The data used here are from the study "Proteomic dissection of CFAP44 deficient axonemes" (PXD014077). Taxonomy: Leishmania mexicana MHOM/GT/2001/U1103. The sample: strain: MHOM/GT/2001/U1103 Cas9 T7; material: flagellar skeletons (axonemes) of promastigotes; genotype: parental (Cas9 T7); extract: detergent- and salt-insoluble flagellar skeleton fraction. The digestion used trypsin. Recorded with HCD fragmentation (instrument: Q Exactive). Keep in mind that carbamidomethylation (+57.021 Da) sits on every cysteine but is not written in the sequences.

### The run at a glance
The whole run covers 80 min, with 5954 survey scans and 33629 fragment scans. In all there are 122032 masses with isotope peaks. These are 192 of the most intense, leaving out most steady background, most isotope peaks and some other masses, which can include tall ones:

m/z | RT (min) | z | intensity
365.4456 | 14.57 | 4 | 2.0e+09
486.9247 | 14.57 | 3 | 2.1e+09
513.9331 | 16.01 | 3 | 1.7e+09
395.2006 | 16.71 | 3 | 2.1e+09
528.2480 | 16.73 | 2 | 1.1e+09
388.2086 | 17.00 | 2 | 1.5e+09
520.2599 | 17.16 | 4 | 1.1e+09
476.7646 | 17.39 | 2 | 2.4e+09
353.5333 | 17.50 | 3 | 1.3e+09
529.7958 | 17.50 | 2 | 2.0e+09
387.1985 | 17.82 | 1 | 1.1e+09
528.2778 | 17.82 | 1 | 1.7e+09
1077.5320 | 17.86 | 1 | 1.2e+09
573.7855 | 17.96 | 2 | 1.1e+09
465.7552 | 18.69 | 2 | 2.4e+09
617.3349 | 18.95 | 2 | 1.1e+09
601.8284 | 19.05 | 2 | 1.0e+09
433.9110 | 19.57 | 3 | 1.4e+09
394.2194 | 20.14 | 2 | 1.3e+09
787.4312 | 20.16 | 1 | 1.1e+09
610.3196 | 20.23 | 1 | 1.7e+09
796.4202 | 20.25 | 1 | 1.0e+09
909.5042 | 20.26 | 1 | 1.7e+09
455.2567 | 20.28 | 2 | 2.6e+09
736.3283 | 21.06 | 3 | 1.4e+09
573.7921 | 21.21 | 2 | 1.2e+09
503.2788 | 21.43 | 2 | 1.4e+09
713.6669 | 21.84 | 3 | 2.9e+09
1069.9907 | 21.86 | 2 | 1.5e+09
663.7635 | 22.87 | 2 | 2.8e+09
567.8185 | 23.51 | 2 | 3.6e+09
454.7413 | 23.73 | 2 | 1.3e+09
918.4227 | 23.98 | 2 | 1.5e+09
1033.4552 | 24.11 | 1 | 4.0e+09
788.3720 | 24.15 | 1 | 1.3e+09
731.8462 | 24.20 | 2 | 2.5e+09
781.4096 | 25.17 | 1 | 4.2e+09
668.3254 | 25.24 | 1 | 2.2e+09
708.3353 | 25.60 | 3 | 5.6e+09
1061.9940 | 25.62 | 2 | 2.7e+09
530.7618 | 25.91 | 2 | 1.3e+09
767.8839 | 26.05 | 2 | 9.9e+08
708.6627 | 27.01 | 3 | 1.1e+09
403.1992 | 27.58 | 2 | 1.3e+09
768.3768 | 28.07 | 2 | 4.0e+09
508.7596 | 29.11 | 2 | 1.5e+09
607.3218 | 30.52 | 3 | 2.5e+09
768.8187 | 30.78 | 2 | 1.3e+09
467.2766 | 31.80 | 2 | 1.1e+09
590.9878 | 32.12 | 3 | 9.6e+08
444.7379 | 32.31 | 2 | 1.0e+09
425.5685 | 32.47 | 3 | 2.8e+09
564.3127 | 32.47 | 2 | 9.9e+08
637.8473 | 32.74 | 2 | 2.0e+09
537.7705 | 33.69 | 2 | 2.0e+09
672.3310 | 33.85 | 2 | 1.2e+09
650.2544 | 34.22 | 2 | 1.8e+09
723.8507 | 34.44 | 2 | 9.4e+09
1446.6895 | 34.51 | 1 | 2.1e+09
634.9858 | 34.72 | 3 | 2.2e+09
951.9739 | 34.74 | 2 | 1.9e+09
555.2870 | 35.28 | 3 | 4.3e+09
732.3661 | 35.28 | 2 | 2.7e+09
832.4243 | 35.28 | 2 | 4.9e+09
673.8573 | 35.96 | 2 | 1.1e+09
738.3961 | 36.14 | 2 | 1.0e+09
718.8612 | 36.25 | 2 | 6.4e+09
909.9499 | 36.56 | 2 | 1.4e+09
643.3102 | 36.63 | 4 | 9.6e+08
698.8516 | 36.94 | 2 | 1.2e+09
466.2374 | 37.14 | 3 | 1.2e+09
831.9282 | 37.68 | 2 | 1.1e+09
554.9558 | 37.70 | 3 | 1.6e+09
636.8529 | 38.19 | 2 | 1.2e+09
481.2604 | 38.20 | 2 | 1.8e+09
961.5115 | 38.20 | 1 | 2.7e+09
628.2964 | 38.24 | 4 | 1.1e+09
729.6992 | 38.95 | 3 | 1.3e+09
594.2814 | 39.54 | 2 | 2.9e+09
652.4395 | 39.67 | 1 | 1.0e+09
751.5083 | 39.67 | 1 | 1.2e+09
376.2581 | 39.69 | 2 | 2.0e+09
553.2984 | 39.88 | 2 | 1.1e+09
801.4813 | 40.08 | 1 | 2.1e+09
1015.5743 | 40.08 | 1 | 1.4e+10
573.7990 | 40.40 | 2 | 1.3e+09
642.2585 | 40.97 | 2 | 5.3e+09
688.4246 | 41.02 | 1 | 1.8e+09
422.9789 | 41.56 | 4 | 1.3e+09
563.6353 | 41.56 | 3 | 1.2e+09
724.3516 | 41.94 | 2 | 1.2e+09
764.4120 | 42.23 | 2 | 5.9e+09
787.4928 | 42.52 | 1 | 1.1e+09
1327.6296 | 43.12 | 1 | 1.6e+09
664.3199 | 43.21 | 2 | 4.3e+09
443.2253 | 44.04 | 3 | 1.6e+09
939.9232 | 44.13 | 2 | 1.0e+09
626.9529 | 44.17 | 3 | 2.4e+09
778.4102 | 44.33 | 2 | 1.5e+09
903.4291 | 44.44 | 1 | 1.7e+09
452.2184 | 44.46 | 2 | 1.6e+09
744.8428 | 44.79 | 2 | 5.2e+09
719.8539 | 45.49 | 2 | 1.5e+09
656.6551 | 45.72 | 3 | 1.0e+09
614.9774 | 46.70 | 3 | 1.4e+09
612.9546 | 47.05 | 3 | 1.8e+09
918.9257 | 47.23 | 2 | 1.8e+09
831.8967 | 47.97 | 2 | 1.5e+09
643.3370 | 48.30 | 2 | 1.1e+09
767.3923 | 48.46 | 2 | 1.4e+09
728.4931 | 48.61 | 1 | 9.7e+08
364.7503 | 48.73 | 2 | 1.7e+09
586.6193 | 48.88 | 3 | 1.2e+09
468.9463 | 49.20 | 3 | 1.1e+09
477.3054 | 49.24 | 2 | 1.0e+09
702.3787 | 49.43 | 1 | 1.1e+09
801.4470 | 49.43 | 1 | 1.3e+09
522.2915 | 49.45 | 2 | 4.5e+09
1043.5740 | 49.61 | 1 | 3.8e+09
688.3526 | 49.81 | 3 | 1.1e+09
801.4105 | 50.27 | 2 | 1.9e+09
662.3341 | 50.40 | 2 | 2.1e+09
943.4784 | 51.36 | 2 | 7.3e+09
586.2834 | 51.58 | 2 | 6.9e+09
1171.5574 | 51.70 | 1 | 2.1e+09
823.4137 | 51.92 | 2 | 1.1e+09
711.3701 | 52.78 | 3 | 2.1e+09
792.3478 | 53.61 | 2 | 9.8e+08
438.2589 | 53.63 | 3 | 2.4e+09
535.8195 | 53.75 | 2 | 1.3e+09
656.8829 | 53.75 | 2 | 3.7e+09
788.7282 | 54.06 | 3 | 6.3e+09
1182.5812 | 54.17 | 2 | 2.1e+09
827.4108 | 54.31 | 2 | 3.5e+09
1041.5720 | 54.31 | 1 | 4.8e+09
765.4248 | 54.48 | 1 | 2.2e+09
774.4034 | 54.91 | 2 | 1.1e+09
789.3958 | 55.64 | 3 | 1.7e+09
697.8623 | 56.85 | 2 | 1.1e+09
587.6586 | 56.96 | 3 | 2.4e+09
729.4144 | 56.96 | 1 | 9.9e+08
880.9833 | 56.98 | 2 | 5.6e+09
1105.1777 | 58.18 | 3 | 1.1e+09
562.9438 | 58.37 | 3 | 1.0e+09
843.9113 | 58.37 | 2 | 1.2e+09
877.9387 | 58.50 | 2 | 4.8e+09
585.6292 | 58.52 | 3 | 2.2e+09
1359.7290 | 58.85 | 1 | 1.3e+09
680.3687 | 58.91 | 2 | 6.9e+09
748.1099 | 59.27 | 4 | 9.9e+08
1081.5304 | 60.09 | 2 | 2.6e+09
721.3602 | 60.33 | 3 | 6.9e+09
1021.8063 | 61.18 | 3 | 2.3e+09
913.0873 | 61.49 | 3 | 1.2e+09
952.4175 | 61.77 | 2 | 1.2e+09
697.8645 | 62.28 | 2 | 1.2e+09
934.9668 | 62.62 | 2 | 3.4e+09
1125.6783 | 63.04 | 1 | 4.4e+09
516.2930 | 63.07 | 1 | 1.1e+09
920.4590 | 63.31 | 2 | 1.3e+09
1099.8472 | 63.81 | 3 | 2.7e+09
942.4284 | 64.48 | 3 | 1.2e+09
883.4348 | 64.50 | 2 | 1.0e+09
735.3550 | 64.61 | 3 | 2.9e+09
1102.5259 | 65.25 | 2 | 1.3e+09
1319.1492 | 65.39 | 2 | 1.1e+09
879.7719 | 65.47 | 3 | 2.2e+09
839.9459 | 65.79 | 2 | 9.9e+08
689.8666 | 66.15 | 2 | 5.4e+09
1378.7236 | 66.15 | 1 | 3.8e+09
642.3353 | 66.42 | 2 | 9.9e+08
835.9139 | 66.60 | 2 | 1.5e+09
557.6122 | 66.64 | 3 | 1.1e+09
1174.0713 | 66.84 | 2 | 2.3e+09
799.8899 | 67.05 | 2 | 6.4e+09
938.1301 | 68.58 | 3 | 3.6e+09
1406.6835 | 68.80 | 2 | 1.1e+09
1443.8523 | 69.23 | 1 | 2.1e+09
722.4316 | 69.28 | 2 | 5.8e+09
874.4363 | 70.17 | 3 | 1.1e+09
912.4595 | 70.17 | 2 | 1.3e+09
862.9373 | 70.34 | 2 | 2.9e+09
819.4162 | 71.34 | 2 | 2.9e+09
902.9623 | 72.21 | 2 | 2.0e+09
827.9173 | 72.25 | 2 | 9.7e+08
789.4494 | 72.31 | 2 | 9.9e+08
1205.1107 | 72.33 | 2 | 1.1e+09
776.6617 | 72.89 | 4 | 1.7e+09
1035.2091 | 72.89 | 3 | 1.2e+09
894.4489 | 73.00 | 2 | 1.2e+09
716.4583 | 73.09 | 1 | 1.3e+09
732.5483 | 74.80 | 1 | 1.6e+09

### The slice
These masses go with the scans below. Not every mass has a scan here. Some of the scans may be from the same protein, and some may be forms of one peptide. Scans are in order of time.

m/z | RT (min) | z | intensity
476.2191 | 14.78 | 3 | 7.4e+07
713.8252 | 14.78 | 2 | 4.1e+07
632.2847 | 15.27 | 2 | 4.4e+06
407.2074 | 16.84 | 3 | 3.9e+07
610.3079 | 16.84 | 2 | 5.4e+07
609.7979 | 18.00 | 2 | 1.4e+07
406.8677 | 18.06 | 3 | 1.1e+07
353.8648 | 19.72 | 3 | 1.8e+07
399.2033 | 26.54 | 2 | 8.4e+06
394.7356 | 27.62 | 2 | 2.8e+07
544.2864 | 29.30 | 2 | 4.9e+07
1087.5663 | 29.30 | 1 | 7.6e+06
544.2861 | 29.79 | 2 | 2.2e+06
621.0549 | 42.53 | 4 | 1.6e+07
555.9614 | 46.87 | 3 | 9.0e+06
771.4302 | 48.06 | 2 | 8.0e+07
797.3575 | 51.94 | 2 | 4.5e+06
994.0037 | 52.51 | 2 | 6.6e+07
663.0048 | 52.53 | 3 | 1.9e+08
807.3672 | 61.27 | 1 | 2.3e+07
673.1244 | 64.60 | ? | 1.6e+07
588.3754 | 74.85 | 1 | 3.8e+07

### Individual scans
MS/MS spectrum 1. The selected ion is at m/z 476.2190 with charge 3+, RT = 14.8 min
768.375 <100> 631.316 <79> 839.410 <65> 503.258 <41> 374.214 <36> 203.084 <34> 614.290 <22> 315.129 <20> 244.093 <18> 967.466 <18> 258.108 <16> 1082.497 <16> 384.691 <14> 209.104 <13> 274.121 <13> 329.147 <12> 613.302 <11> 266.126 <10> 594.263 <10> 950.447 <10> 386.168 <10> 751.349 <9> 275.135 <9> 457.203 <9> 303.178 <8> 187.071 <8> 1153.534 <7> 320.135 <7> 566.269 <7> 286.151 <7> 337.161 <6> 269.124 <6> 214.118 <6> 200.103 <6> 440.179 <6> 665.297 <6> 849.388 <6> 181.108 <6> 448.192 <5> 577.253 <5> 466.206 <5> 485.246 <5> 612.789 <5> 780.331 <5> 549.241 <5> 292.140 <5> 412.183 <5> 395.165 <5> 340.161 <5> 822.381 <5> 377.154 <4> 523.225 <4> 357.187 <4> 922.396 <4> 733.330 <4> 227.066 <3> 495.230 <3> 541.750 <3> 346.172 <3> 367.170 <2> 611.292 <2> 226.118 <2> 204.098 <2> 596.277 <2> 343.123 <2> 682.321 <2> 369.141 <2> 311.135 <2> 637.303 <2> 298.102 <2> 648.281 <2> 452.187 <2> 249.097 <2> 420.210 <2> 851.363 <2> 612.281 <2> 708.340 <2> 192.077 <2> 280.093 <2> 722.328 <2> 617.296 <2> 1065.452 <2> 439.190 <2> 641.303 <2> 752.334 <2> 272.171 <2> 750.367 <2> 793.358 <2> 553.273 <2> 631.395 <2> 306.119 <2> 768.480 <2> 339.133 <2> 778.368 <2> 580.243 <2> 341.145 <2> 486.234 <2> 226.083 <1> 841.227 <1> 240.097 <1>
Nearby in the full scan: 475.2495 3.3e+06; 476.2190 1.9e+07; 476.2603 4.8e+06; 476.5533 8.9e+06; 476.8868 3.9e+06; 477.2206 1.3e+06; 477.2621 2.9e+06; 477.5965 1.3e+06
Suggested sequence: MAAADQAHQEAQR
Match confidence: 0.90
Other possibilities: n/a
From: Uncharacterized protein (LMXM_36_5340, E9ATW8)
Peaks accounted for: 181.11 int AH-CO, 187.07 int AD, 200.10 int QA, 203.08 b_2, 209.10 int AH, 214.12 int AAA, 240.10 int QE-H2O, 244.09 int DQ, 258.11 int QE, 266.13 int HQ, 274.12 b_3, 286.15 y_2-NH3, 303.18 y_2, 311.14 int QEA-H2O, 315.13 int ADQ, 329.15 int QEA, 337.16 int QAH, 357.19 y_3-NH3, 374.21 y_3, 377.15 int HQE-H2O, 384.69 y_6++, 386.17 int AADQ, 395.17 int HQE, 420.21 y_7++, 452.19 int DQAH, 457.20 int QEAQ, 466.21 int AHQE, 485.25 y_4-H2O, 486.23 y_4-NH3, 503.26 y_4, 541.75 y_9++, 612.79 y_11++, 613.30 y_5-H2O, 614.29 y_5-NH3, 631.32 y_5, 750.37 y_6-H2O, 751.35 y_6-NH3, 768.38 y_6, 822.38 y_7-NH3, 839.41 y_7, 950.45 y_8-NH3, 967.47 y_8, 1082.50 y_9, 1153.53 y_10

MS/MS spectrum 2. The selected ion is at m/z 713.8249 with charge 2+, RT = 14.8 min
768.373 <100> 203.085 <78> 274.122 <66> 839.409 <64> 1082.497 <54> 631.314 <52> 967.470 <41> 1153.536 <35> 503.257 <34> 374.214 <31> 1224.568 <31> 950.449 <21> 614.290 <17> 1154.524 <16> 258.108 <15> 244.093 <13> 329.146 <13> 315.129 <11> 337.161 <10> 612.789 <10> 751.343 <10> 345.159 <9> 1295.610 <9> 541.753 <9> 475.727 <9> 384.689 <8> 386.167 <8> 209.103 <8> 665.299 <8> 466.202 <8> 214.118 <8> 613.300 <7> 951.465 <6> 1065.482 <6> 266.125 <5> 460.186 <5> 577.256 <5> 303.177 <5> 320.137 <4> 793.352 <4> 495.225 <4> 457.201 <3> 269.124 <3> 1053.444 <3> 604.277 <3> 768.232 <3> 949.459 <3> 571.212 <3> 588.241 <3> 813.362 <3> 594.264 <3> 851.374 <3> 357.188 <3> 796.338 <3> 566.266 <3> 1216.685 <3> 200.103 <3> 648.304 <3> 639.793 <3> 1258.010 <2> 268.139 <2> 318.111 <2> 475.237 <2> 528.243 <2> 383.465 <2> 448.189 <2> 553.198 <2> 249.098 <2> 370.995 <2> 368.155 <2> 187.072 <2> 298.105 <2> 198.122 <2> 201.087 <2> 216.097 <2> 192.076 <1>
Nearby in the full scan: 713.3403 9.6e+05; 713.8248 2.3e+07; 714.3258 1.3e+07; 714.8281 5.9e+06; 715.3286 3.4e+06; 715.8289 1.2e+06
The same neutral mass as scan 1, in a different charge state and at about the same time. The peaks in common include that scan's y_6, y_6++, y_7, y_8, y_9, y_9++, y_10 and y_11++.
Suggested sequence: MAAADQAHQEAQR
Match confidence: 0.90
Other possibilities: n/a
From: Uncharacterized protein (LMXM_36_5340, E9ATW8)
Peaks accounted for: 187.07 int AD, 200.10 int QA, 201.09 int EA, 203.09 b_2, 209.10 int AH, 214.12 int AAA, 216.10 int DQ-CO, 244.09 int DQ, 258.11 int QE, 266.13 int HQ, 274.12 b_3, 303.18 y_2, 315.13 int ADQ, 329.15 int QEA, 337.16 int QAH, 345.16 b_4, 357.19 y_3-NH3, 374.21 y_3, 384.69 y_6++, 386.17 int AADQ, 457.20 int QEAQ, 460.19 b_5, 466.20 int AHQE, 475.24 y_8-H2O++, 475.73 y_8-NH3++, 503.26 y_4, 541.75 y_9++, 571.21 b_6-NH3, 588.24 b_6, 604.28 y_11-NH3++, 612.79 y_11++, 613.30 y_5-H2O, 614.29 y_5-NH3, 631.31 y_5, 639.79 y_12-NH3++, 648.30 y_12++, 751.34 y_6-NH3, 768.37 y_6, 796.34 b_8, 839.41 y_7, 949.46 y_8-H2O, 950.45 y_8-NH3, 967.47 y_8, 1053.44 b_10, 1082.50 y_9, 1153.54 y_10, 1224.57 y_11, 1295.61 y_12

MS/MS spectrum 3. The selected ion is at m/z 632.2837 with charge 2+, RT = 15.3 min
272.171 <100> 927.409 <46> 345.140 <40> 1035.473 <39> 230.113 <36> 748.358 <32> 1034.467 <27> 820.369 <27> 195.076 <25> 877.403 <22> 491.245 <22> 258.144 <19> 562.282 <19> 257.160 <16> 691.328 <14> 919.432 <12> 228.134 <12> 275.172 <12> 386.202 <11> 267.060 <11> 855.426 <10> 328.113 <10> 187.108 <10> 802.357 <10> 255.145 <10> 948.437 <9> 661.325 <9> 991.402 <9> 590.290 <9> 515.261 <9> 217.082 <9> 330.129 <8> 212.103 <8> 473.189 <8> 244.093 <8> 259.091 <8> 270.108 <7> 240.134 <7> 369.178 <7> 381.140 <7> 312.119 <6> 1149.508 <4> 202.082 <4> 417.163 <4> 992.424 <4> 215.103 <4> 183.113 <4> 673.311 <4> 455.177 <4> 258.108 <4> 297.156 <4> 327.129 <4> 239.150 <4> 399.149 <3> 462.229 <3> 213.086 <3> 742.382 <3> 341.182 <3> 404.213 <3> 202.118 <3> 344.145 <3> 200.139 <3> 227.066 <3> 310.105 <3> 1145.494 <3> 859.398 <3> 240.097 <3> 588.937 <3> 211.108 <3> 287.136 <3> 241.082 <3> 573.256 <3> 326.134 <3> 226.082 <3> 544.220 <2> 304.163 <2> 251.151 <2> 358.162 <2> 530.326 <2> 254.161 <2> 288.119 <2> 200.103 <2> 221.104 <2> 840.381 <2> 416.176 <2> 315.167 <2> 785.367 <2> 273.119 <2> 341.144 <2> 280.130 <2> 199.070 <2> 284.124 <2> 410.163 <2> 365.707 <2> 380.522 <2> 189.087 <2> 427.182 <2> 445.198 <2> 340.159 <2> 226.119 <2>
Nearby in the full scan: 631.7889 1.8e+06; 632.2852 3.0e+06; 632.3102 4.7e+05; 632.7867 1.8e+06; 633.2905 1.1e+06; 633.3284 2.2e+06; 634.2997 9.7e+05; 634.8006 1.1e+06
Suggested sequence: TQDVEEASEQK
Match confidence: 0.90
Other possibilities: n/a
From: Structural maintenance of chromosomes protein (LMXM_08_0010, E9AM79)
Peaks accounted for: 202.12 a_2, 212.10 b_2-H2O, 213.09 b_2-NH3, 230.11 b_2, 257.16 y_2-H2O, 258.14 y_2-NH3, 270.11 int EAS-H2O, 275.17 y_2, 288.12 int EAS, 312.12 int EEA-H2O, 326.13 int DVE-H2O, 327.13 b_3-H2O, 328.11 b_3-NH3, 330.13 int EEA, 344.15 int DVE, 345.14 b_3, 358.16 int VEE, 386.20 y_3-H2O, 404.21 y_3, 416.18 int ASEQ, 417.16 int EEAS, 427.18 b_4-NH3, 473.19 int DVEE, 491.25 y_4, 562.28 y_5, 573.26 b_5, 673.31 y_6-H2O, 691.33 y_6, 802.36 y_7-H2O, 820.37 y_7, 919.43 y_8, 1034.47 y_9, 1145.49 y_10-NH3

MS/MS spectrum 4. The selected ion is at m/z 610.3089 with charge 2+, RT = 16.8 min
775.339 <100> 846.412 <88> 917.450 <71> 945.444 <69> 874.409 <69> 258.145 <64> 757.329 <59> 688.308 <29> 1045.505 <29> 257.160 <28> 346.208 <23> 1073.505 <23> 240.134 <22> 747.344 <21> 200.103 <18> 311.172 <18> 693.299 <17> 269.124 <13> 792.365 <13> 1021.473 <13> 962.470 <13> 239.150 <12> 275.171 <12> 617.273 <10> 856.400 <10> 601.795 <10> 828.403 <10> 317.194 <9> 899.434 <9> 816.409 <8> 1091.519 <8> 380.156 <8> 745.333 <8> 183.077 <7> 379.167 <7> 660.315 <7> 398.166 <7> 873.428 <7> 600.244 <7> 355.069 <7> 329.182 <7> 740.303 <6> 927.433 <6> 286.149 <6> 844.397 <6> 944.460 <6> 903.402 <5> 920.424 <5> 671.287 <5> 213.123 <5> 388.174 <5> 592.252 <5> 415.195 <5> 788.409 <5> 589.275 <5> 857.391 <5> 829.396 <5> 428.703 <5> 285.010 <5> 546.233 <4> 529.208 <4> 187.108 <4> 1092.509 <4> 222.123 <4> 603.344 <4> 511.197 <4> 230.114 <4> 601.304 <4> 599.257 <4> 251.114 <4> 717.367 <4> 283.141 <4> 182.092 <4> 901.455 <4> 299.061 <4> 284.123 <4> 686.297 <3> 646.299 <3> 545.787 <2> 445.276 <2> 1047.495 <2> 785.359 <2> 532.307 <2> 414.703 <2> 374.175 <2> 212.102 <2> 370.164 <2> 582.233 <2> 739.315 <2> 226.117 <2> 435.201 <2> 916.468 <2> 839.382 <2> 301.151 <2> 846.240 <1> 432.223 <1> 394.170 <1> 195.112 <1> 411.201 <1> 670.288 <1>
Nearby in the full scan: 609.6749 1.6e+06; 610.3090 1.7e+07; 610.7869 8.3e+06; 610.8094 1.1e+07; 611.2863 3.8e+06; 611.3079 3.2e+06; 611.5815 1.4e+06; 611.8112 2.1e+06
Suggested sequence: EREMAASVAQK
Match confidence: 0.99
Other possibilities: n/a
From: Uncharacterized protein (LMXM_36_5340, E9ATW8)
Peaks accounted for: 187.11 int SV, 212.10 int AAS-H2O, 230.11 int AAS, 257.16 y_2-H2O, 258.15 y_2-NH3, 269.12 b_2-NH3, 275.17 y_2, 286.15 b_2, 329.18 y_3-NH3, 346.21 y_3, 379.17 b_7-H2O++, 388.17 b_7++, 398.17 b_3-NH3, 415.20 b_3, 428.70 b_8-H2O++, 445.28 y_4, 529.21 b_4-NH3, 532.31 y_5, 545.79 y_10++, 546.23 b_4, 589.28 a_5, 599.26 b_5-H2O, 600.24 b_5-NH3, 601.30 prec-H2O++, 601.80 prec-NH3++, 603.34 y_6, 617.27 b_5, 660.32 a_6, 671.29 b_6-NH3, 688.31 b_6, 747.34 a_7, 757.33 b_7-H2O, 775.34 b_7, 846.41 a_8, 856.40 b_8-H2O, 874.41 b_8, 917.45 a_9, 927.43 b_9-H2O, 945.44 b_9, 1045.51 a_10, 1073.51 b_10
Probably co-isolated: QATQVTCDAAR, 2+, precursor 610.79. Ions: 200.10 b_2, 301.15 b_3, 317.19 y_3, 432.22 y_4, 592.25 y_5, 693.30 y_6, 792.37 y_7, 920.42 y_8, 1021.47 y_9, 1092.51 y_10

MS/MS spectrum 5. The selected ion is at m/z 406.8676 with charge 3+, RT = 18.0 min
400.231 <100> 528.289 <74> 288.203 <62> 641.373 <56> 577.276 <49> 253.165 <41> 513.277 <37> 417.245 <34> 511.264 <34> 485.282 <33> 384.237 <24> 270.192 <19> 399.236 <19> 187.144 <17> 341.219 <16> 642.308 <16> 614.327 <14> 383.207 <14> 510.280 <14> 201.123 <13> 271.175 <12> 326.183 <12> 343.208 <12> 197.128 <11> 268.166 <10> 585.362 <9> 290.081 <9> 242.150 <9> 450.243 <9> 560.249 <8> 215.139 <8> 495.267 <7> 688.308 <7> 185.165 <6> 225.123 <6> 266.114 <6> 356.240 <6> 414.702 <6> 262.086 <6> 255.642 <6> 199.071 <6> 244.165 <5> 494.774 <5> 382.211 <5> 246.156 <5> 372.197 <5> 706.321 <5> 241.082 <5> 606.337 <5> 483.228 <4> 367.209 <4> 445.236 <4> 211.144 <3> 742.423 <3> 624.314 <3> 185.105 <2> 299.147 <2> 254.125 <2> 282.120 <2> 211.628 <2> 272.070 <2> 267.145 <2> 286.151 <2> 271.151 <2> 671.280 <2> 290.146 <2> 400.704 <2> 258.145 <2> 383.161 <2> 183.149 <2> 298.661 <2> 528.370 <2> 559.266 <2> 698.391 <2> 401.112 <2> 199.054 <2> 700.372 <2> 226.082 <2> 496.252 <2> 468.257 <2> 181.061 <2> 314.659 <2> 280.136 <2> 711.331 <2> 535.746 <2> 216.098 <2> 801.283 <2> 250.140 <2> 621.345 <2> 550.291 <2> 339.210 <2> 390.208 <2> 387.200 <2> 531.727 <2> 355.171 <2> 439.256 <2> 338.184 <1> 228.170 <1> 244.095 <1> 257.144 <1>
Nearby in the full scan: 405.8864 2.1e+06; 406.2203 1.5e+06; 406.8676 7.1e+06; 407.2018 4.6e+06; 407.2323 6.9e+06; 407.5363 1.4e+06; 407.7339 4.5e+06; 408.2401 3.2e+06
Suggested sequence: LRNEECELR
Match confidence: 0.99
Other possibilities: n/a
From: Uncharacterized protein (LMXM_36_5340, E9ATW8)
Peaks accounted for: 253.17 b_2-NH3, 257.14 b_4++, 270.19 b_2, 271.18 y_2-NH3, 280.14 y_4-H2O++, 288.20 y_2, 356.24 a_3, 367.21 b_3-NH3, 384.24 b_3, 399.24 y_3-H2O, 417.25 y_3, 485.28 a_4, 495.27 b_4-H2O, 496.25 b_4-NH3, 513.28 b_4, 559.27 y_4-H2O, 560.25 y_4-NH3, 577.28 y_4, 624.31 b_5-H2O, 688.31 y_5-H2O, 706.32 y_5

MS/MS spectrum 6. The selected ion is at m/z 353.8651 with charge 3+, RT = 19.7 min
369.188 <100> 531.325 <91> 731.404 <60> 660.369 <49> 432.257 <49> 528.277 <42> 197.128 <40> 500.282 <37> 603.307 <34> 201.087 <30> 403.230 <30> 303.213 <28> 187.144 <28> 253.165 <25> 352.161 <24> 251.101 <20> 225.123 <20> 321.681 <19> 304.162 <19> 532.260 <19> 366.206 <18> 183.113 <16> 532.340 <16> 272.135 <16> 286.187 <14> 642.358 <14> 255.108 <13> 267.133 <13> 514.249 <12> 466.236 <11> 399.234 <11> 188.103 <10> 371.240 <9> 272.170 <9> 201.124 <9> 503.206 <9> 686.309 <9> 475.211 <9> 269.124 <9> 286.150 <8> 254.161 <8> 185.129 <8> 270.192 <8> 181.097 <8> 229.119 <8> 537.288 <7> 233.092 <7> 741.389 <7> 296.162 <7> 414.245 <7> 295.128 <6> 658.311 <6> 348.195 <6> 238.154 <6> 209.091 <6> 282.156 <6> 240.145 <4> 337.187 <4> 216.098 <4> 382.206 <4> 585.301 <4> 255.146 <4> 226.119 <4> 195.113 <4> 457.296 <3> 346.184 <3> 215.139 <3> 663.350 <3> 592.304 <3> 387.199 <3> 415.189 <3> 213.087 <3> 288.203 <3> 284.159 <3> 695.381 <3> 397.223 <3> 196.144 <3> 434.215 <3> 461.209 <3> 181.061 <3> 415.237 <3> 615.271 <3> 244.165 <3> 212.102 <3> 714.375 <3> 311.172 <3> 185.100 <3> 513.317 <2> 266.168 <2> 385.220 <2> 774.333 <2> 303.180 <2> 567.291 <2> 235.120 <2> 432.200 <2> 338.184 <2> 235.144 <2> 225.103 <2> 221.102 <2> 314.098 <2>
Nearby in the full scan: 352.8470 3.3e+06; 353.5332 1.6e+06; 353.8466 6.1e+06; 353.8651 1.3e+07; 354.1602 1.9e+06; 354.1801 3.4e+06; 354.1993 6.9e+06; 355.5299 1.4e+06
Suggested sequence: NTLAEVERK
Match confidence: 0.99
Other possibilities: n/a
From: Uncharacterized protein (LMXM_36_5340, E9ATW8)
Peaks accounted for: 188.10 a_2, 216.10 b_2, 266.17 y_4++, 286.19 y_2-NH3, 303.21 y_2, 311.17 b_3-H2O, 321.68 y_5-H2O++, 366.21 y_6++, 382.21 b_4-H2O, 385.22 int VER, 414.25 y_3-H2O, 432.26 y_3, 513.32 y_4-H2O, 531.33 y_4, 642.36 y_5-H2O, 660.37 y_5, 714.38 y_6-NH3, 731.40 y_6

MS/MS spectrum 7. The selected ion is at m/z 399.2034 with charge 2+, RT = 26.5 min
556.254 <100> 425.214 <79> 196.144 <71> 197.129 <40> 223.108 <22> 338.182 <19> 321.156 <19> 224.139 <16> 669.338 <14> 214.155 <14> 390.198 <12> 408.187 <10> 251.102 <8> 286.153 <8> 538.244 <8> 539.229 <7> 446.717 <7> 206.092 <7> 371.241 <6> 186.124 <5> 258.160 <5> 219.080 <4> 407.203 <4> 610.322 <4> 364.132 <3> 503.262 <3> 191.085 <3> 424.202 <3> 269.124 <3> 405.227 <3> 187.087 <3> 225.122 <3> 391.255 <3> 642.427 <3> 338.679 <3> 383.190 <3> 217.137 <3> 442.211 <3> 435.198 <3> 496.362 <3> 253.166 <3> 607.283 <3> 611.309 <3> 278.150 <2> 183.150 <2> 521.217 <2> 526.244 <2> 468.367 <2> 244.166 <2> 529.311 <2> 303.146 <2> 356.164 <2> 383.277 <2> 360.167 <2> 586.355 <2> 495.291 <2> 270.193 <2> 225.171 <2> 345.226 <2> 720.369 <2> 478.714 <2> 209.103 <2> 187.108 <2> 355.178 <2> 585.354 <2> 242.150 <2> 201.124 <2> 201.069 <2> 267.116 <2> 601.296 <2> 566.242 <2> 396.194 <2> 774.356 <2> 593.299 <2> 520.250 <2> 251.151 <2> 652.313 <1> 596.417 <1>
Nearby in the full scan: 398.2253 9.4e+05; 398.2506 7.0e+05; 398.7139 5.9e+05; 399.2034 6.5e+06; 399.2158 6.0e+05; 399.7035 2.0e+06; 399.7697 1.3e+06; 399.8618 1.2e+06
Suggested sequence: not identified

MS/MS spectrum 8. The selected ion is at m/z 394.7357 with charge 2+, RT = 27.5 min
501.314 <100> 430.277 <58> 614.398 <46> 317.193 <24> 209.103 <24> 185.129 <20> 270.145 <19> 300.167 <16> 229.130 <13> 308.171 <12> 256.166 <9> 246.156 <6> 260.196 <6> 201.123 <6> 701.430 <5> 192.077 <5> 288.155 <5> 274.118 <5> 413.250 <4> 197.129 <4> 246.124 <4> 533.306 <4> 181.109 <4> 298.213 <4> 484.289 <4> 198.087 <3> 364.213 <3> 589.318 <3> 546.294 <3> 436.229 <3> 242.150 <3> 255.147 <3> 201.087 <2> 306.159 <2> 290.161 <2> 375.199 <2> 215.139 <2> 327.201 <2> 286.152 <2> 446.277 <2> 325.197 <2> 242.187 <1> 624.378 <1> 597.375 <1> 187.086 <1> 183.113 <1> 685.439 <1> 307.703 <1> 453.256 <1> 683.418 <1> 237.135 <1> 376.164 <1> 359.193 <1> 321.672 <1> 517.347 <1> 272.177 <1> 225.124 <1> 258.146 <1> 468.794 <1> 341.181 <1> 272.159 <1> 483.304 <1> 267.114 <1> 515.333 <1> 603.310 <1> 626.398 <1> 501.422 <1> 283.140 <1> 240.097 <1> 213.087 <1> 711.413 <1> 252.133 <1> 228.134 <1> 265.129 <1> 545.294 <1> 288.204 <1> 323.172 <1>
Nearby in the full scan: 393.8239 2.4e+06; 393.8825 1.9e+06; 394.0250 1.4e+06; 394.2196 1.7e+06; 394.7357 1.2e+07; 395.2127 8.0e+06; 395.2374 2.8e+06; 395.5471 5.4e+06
Suggested sequence: SSLALAAR
Match confidence: 0.99
Other possibilities: n/a
From: Uncharacterized protein (LMXM_36_5340, E9ATW8)
Peaks accounted for: 183.11 int SL-H2O, 185.13 int LA, 201.12 int SL, 229.13 y_2-NH3, 246.16 y_2, 256.17 int ALA, 270.15 b_3-H2O, 272.16 int SLA, 288.16 b_3, 298.21 int LAL, 300.17 y_3-NH3, 307.70 y_6++, 317.19 y_3, 327.20 int ALAA, 341.18 b_4-H2O, 359.19 b_4, 413.25 y_4-NH3, 430.28 y_4, 484.29 y_5-NH3, 501.31 y_5, 597.38 y_6-NH3, 614.40 y_6, 683.42 y_7-H2O, 701.43 y_7

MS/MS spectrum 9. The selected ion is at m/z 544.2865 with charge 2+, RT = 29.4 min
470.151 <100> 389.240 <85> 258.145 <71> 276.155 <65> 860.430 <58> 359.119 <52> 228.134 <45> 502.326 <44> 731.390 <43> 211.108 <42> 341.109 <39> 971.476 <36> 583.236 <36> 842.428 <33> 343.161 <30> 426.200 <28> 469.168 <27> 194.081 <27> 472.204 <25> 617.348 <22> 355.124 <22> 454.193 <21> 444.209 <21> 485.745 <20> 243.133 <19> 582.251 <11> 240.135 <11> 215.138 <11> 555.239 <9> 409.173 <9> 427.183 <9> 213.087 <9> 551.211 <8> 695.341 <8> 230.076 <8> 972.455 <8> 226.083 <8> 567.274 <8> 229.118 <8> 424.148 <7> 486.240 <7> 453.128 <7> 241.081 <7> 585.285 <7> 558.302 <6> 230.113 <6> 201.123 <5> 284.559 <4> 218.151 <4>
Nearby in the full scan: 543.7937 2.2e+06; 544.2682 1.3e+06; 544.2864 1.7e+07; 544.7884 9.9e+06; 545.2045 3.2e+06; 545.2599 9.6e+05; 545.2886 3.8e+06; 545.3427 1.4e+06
Suggested sequence: VQENDLLEK
Match confidence: 0.99
Other possibilities: n/a
From: Uncharacterized protein (LMXM_36_5340, E9ATW8)
Peaks accounted for: 201.12 int DL-CO, 211.11 b_2-NH3, 215.14 int LE-CO, 228.13 b_2, 229.12 int DL, 230.08 int ND, 243.13 int LE, 258.15 y_2-H2O, 276.16 y_2, 341.11 int END-H2O, 343.16 int NDL, 359.12 int END, 389.24 y_3, 454.19 b_4-NH3, 472.20 int ENDL, 485.75 y_8-H2O++, 486.24 y_8-NH3++, 502.33 y_4, 617.35 y_5, 731.39 y_6, 842.43 y_7-H2O, 860.43 y_7, 971.48 y_8-NH3

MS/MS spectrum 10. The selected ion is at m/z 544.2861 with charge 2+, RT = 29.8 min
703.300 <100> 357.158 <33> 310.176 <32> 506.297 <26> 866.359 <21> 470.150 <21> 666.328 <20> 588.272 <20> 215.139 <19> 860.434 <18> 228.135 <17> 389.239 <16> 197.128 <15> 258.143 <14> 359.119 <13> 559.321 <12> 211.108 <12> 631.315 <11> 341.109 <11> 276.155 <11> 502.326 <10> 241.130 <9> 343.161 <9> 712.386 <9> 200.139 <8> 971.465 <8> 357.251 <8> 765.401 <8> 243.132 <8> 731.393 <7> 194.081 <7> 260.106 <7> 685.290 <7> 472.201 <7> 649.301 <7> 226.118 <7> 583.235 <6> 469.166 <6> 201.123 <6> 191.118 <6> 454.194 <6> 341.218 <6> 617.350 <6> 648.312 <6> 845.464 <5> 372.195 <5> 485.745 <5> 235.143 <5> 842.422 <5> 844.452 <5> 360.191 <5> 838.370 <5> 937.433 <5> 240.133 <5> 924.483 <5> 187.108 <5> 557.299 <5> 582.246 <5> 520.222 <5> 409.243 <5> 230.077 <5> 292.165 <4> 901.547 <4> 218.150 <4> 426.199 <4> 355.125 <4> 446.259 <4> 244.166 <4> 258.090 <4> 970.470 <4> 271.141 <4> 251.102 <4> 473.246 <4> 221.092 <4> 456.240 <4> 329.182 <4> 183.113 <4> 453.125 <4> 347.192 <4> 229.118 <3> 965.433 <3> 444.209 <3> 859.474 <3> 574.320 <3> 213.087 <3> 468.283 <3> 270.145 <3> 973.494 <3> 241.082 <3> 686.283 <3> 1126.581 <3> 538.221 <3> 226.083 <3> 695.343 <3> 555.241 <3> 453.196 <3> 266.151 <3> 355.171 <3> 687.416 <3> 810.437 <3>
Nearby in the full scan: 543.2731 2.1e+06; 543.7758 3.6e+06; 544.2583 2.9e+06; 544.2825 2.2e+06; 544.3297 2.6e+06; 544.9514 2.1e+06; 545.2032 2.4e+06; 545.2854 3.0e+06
Same precursor as scan 9 and at about the same time. Shared peaks include scan 9's b_2, y_2, y_3, y_4, y_5, y_6 and y_7.
Suggested sequence: VQENDLLEK
Match confidence: 0.99
Other possibilities: n/a
From: Uncharacterized protein (LMXM_36_5340, E9ATW8)
Peaks accounted for: 200.14 a_2, 211.11 b_2-NH3, 228.14 b_2, 258.14 y_2-H2O, 276.16 y_2, 329.18 a_3, 389.24 y_3, 454.19 b_4-NH3, 485.75 y_8-H2O++, 502.33 y_4, 617.35 y_5, 731.39 y_6, 842.42 y_7-H2O, 860.43 y_7, 971.47 y_8-NH3

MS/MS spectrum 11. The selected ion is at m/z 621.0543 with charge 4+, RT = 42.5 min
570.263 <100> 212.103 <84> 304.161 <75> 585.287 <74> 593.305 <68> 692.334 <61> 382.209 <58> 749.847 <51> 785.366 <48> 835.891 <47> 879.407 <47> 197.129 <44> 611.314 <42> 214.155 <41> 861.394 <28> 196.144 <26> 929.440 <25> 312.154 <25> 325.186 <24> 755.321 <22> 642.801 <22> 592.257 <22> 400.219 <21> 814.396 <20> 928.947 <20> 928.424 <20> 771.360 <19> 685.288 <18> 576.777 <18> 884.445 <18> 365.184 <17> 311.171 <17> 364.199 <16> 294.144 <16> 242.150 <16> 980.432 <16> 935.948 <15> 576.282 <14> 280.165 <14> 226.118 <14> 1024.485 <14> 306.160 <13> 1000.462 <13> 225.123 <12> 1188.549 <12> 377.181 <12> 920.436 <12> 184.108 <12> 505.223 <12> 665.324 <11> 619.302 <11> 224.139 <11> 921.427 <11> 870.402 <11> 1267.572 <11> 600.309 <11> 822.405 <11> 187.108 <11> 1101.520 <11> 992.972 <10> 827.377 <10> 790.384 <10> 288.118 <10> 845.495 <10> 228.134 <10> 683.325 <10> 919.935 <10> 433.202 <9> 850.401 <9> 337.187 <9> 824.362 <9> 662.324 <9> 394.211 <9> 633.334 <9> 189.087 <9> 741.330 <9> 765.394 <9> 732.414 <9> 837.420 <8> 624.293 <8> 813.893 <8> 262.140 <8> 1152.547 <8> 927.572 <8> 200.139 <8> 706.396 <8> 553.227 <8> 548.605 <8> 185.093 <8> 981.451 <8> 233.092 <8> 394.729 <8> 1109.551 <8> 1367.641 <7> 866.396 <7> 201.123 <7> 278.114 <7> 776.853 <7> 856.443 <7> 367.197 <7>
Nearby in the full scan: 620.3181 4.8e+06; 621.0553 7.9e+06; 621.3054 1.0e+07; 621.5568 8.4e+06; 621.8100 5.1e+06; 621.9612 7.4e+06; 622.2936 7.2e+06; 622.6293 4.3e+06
Suggested sequence: QISAPNLSTADVDQSLRDHEER
Match confidence: 0.99
Other possibilities: n/a
From: Structural maintenance of chromosomes protein (LMXM_08_0010, E9AM79)
Peaks accounted for: 184.11 int PN-CO, 189.09 int ST, 200.14 int NL-CO, 201.12 int IS, 212.10 int PN, 214.16 a_2, 224.14 b_2-H2O, 225.12 b_2-NH3, 228.13 int NL, 242.15 b_2, 288.12 int TAD, 304.16 y_2, 311.17 b_3-H2O, 312.15 b_3-NH3, 325.19 int PNL, 382.21 b_4-H2O, 400.22 b_4, 433.20 y_3, 570.26 y_4, 576.28 y_9-H2O++, 576.78 y_9-NH3++, 585.29 y_9++, 593.31 b_6-H2O, 611.31 b_6, 642.80 y_10++, 683.33 y_11-H2O++, 685.29 y_5, 692.33 y_11++, 741.33 y_12-NH3++, 749.85 y_12++, 776.85 y_13-NH3++, 785.37 y_13++, 824.36 y_6-NH3, 827.38 y_14-NH3++, 835.89 y_14++, 870.40 y_15-H2O++, 879.41 y_15++, 935.95 y_16++, 992.97 y_17++, 1024.49 y_8-NH3, 1152.55 y_9-NH3, 1267.57 y_10-NH3

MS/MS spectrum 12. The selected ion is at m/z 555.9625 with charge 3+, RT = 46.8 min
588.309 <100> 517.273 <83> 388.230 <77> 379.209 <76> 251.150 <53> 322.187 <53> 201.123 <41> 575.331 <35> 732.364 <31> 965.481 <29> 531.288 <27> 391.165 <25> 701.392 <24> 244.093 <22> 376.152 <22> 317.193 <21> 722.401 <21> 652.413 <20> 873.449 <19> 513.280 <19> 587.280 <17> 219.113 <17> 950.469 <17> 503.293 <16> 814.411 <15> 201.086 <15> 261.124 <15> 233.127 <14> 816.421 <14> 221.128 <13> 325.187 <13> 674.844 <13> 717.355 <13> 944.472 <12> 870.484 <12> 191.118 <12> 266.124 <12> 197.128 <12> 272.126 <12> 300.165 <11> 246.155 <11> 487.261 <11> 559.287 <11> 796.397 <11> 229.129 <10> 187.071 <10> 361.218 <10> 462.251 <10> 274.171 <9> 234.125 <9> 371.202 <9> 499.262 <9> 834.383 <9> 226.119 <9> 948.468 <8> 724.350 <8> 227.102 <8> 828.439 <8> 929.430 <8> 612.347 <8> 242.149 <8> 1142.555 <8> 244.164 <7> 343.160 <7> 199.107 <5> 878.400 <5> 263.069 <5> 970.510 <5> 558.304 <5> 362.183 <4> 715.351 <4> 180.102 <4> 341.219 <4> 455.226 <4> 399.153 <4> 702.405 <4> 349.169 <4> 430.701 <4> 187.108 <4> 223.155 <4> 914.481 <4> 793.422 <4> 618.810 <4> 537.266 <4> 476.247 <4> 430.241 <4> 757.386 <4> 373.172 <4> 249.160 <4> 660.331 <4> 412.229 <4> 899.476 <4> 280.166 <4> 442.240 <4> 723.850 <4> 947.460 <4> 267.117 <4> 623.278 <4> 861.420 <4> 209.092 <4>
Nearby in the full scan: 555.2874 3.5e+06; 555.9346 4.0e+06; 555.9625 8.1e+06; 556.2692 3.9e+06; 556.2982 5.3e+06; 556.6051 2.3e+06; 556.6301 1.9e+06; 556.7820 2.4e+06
Suggested sequence: IHQPVFAGDLAEAAAR
Match confidence: 0.99
Other possibilities: n/a
From: NADH dehydrogenase [ubiquinone] 1 alpha subcomplex subunit 9, mitochondrial (LMXM_34_2020, E9B680)
Peaks accounted for: 191.12 int FA-CO, 197.13 int PV, 201.09 int AE, 219.11 int FA, 223.16 a_2, 226.12 int QP, 229.13 y_2-NH3, 244.09 int AGD, 246.16 y_2, 251.15 b_2, 266.12 int HQ, 272.13 int AEA, 300.17 y_3-NH3, 317.19 y_3, 325.19 int QPV, 343.16 int AEAA, 362.18 b_3-NH3, 371.20 y_4-NH3, 379.21 b_3, 388.23 y_4, 499.26 y_5-H2O, 517.27 y_5, 537.27 y_11-H2O++, 558.30 b_5-NH3, 575.33 b_5, 587.28 int PVFAGD, 588.31 y_6, 701.39 y_7, 722.40 b_6, 816.42 y_8, 873.45 y_9, 944.47 y_10, 965.48 b_9

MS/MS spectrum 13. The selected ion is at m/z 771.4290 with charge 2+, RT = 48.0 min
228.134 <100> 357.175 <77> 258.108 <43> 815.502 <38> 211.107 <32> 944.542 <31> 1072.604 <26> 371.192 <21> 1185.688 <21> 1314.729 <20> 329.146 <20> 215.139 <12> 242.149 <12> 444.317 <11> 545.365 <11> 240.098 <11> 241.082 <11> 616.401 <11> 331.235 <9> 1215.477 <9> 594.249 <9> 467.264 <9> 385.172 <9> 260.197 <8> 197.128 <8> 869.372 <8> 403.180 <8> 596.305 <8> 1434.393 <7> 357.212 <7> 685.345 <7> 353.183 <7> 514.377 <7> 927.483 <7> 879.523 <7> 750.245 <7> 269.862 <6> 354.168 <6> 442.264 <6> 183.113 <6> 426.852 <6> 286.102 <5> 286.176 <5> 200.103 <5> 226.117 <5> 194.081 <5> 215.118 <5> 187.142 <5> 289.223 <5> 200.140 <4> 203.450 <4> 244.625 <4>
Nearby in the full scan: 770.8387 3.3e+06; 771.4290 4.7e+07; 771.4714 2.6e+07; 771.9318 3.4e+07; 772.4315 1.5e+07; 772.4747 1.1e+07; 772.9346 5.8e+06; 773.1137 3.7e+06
Suggested sequence: VQELQEAQATLALK
Match confidence: 0.99
Other possibilities: n/a
From: Uncharacterized protein (LMXM_36_5340, E9ATW8)
Peaks accounted for: 187.14 int TL-CO, 197.13 int TL-H2O, 200.10 int AQ, 200.14 a_2, 211.11 b_2-NH3, 215.14 int TL, 228.13 b_2, 240.10 int QE-H2O, 242.15 int LQ, 258.11 int QE, 260.20 y_2, 286.18 int ATL, 329.15 int QEA, 331.24 y_3, 353.18 int QEL-H2O, 357.18 b_3, 357.21 int ATLA, 371.19 int QEL, 444.32 y_4, 545.37 y_5, 616.40 y_6, 815.50 y_8, 944.54 y_9, 1072.60 y_10, 1185.69 y_11, 1314.73 y_12

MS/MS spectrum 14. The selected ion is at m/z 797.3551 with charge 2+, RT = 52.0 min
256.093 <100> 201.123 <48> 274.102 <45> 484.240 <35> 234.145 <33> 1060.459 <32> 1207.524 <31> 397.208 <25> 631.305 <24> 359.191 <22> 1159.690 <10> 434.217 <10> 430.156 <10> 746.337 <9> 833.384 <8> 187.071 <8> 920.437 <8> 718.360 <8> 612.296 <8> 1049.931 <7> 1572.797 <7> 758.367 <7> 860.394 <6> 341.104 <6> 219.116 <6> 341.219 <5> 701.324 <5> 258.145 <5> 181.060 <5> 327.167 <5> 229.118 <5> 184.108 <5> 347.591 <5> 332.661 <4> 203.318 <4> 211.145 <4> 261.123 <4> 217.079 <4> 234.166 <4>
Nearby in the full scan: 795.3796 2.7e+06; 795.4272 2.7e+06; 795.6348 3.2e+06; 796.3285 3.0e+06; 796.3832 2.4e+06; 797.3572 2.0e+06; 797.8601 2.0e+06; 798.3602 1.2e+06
Suggested sequence: GTDIFAENDFSYSK
Match confidence: 0.99
Other possibilities: n/a
From: NADH dehydrogenase [ubiquinone] 1 alpha subcomplex subunit 9, mitochondrial (LMXM_34_2020, E9B680)
Peaks accounted for: 201.12 int DI-CO, 229.12 int DI, 234.15 y_2, 256.09 b_3-H2O, 274.10 b_3, 397.21 y_3, 430.16 int AEND, 484.24 y_4, 631.31 y_5, 746.34 y_6, 1060.46 y_9, 1207.52 y_10

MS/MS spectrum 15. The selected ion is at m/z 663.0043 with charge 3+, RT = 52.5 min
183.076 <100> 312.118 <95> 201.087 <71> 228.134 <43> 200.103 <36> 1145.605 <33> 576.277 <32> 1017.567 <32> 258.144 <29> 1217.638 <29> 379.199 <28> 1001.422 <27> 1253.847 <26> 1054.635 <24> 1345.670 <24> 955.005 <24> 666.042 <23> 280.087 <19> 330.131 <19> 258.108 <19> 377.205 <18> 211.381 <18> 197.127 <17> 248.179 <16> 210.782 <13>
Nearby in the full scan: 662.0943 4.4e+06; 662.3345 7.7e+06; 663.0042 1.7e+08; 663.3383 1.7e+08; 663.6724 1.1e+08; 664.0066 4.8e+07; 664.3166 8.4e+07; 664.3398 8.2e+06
Suggested sequence: EAELAQEAELLRQETEK
Match confidence: 0.90
Other possibilities: n/a
From: Uncharacterized protein (LMXM_36_5340, E9ATW8)
Peaks accounted for: 183.08 b_2-H2O, 200.10 int AQ, 201.09 b_2, 258.11 int QE, 258.14 y_2-H2O, 312.12 b_3-H2O, 330.13 b_3, 377.21 y_3, 1145.61 y_9, 1345.67 y_11

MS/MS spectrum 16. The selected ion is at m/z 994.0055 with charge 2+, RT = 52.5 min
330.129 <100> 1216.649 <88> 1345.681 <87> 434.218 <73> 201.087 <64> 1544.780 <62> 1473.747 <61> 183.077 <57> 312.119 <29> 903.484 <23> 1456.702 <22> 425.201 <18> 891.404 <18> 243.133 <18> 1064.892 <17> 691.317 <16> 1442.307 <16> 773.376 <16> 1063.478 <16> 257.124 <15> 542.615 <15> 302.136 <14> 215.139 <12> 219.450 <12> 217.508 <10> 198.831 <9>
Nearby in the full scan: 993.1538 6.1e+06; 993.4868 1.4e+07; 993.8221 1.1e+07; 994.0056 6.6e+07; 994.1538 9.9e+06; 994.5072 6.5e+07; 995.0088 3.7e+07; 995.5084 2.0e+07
The same neutral mass as scan 15, in a different charge state and at about the same time. Shared peaks include that scan's b_2, b_3 and y_11.
Suggested sequence: EAELAQEAELLRQETEK
Match confidence: 0.90
Other possibilities: n/a
From: Uncharacterized protein (LMXM_36_5340, E9ATW8)
Peaks accounted for: 183.08 b_2-H2O, 201.09 b_2, 215.14 int EL-CO, 243.13 int EL, 302.14 a_3, 312.12 b_3-H2O, 330.13 b_3, 425.20 b_4-H2O, 773.38 y_6-NH3, 903.48 y_7, 1216.65 y_10, 1345.68 y_11, 1456.70 y_12-NH3, 1473.75 y_12, 1544.78 y_13

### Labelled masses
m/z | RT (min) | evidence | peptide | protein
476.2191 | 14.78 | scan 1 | MAAADQAHQEAQR | Uncharacterized protein (E9ATW8)
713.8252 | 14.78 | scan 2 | MAAADQAHQEAQR | Uncharacterized protein (E9ATW8)
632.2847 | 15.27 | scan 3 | TQDVEEASEQK | Structural maintenance of chromosomes protein (E9AM79)
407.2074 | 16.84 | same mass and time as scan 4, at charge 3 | EREMAASVAQK | Uncharacterized protein (E9ATW8)
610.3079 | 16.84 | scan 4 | EREMAASVAQK | Uncharacterized protein (E9ATW8)
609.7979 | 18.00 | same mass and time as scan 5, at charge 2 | LRNEECELR | Uncharacterized protein (E9ATW8)
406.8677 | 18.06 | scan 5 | LRNEECELR | Uncharacterized protein (E9ATW8)
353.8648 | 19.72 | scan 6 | NTLAEVERK | Uncharacterized protein (E9ATW8)
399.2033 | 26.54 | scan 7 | unknown | -
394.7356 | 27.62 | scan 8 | SSLALAAR | Uncharacterized protein (E9ATW8)
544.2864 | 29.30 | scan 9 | VQENDLLEK | Uncharacterized protein (E9ATW8)
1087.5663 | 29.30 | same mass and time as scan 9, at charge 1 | VQENDLLEK | Uncharacterized protein (E9ATW8)
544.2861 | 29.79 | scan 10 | VQENDLLEK | Uncharacterized protein (E9ATW8)
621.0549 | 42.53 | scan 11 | QISAPNLSTADVDQSLRDHEER | Structural maintenance of chromosomes protein (E9AM79)
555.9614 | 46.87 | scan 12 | IHQPVFAGDLAEAAAR | NADH dehydrogenase [ubiquinone] 1 alpha subcomplex subunit 9, mitochondrial (E9B680)
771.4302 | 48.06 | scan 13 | VQELQEAQATLALK | Uncharacterized protein (E9ATW8)
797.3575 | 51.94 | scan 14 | GTDIFAENDFSYSK | NADH dehydrogenase [ubiquinone] 1 alpha subcomplex subunit 9, mitochondrial (E9B680)
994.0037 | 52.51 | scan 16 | EAELAQEAELLRQETEK | Uncharacterized protein (E9ATW8)
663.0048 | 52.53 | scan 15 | EAELAQEAELLRQETEK | Uncharacterized protein (E9ATW8)
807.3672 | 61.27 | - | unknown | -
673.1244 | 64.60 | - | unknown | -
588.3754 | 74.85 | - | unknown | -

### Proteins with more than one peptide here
- Scans 1, 2, 4, 5, 6, 8, 9, 10, 13, 15 and 16: 8 peptides of Uncharacterized protein (LMXM_36_5340, E9ATW8). These scans cover residues 11-35, 38-46, 69-77, 84-117 and 147-159 of its 863 residues.
- Scans 3 and 11: 2 peptides of Structural maintenance of chromosomes protein (LMXM_08_0010, E9AM79). These scans cover residues 260-270 and 437-458 of its 1198 residues.
- Scans 12 and 14: 2 peptides of NADH dehydrogenase [ubiquinone] 1 alpha subcomplex subunit 9, mitochondrial (LMXM_34_2020, E9B680). These scans cover residues 187-200 and 220-235 of its 369 residues.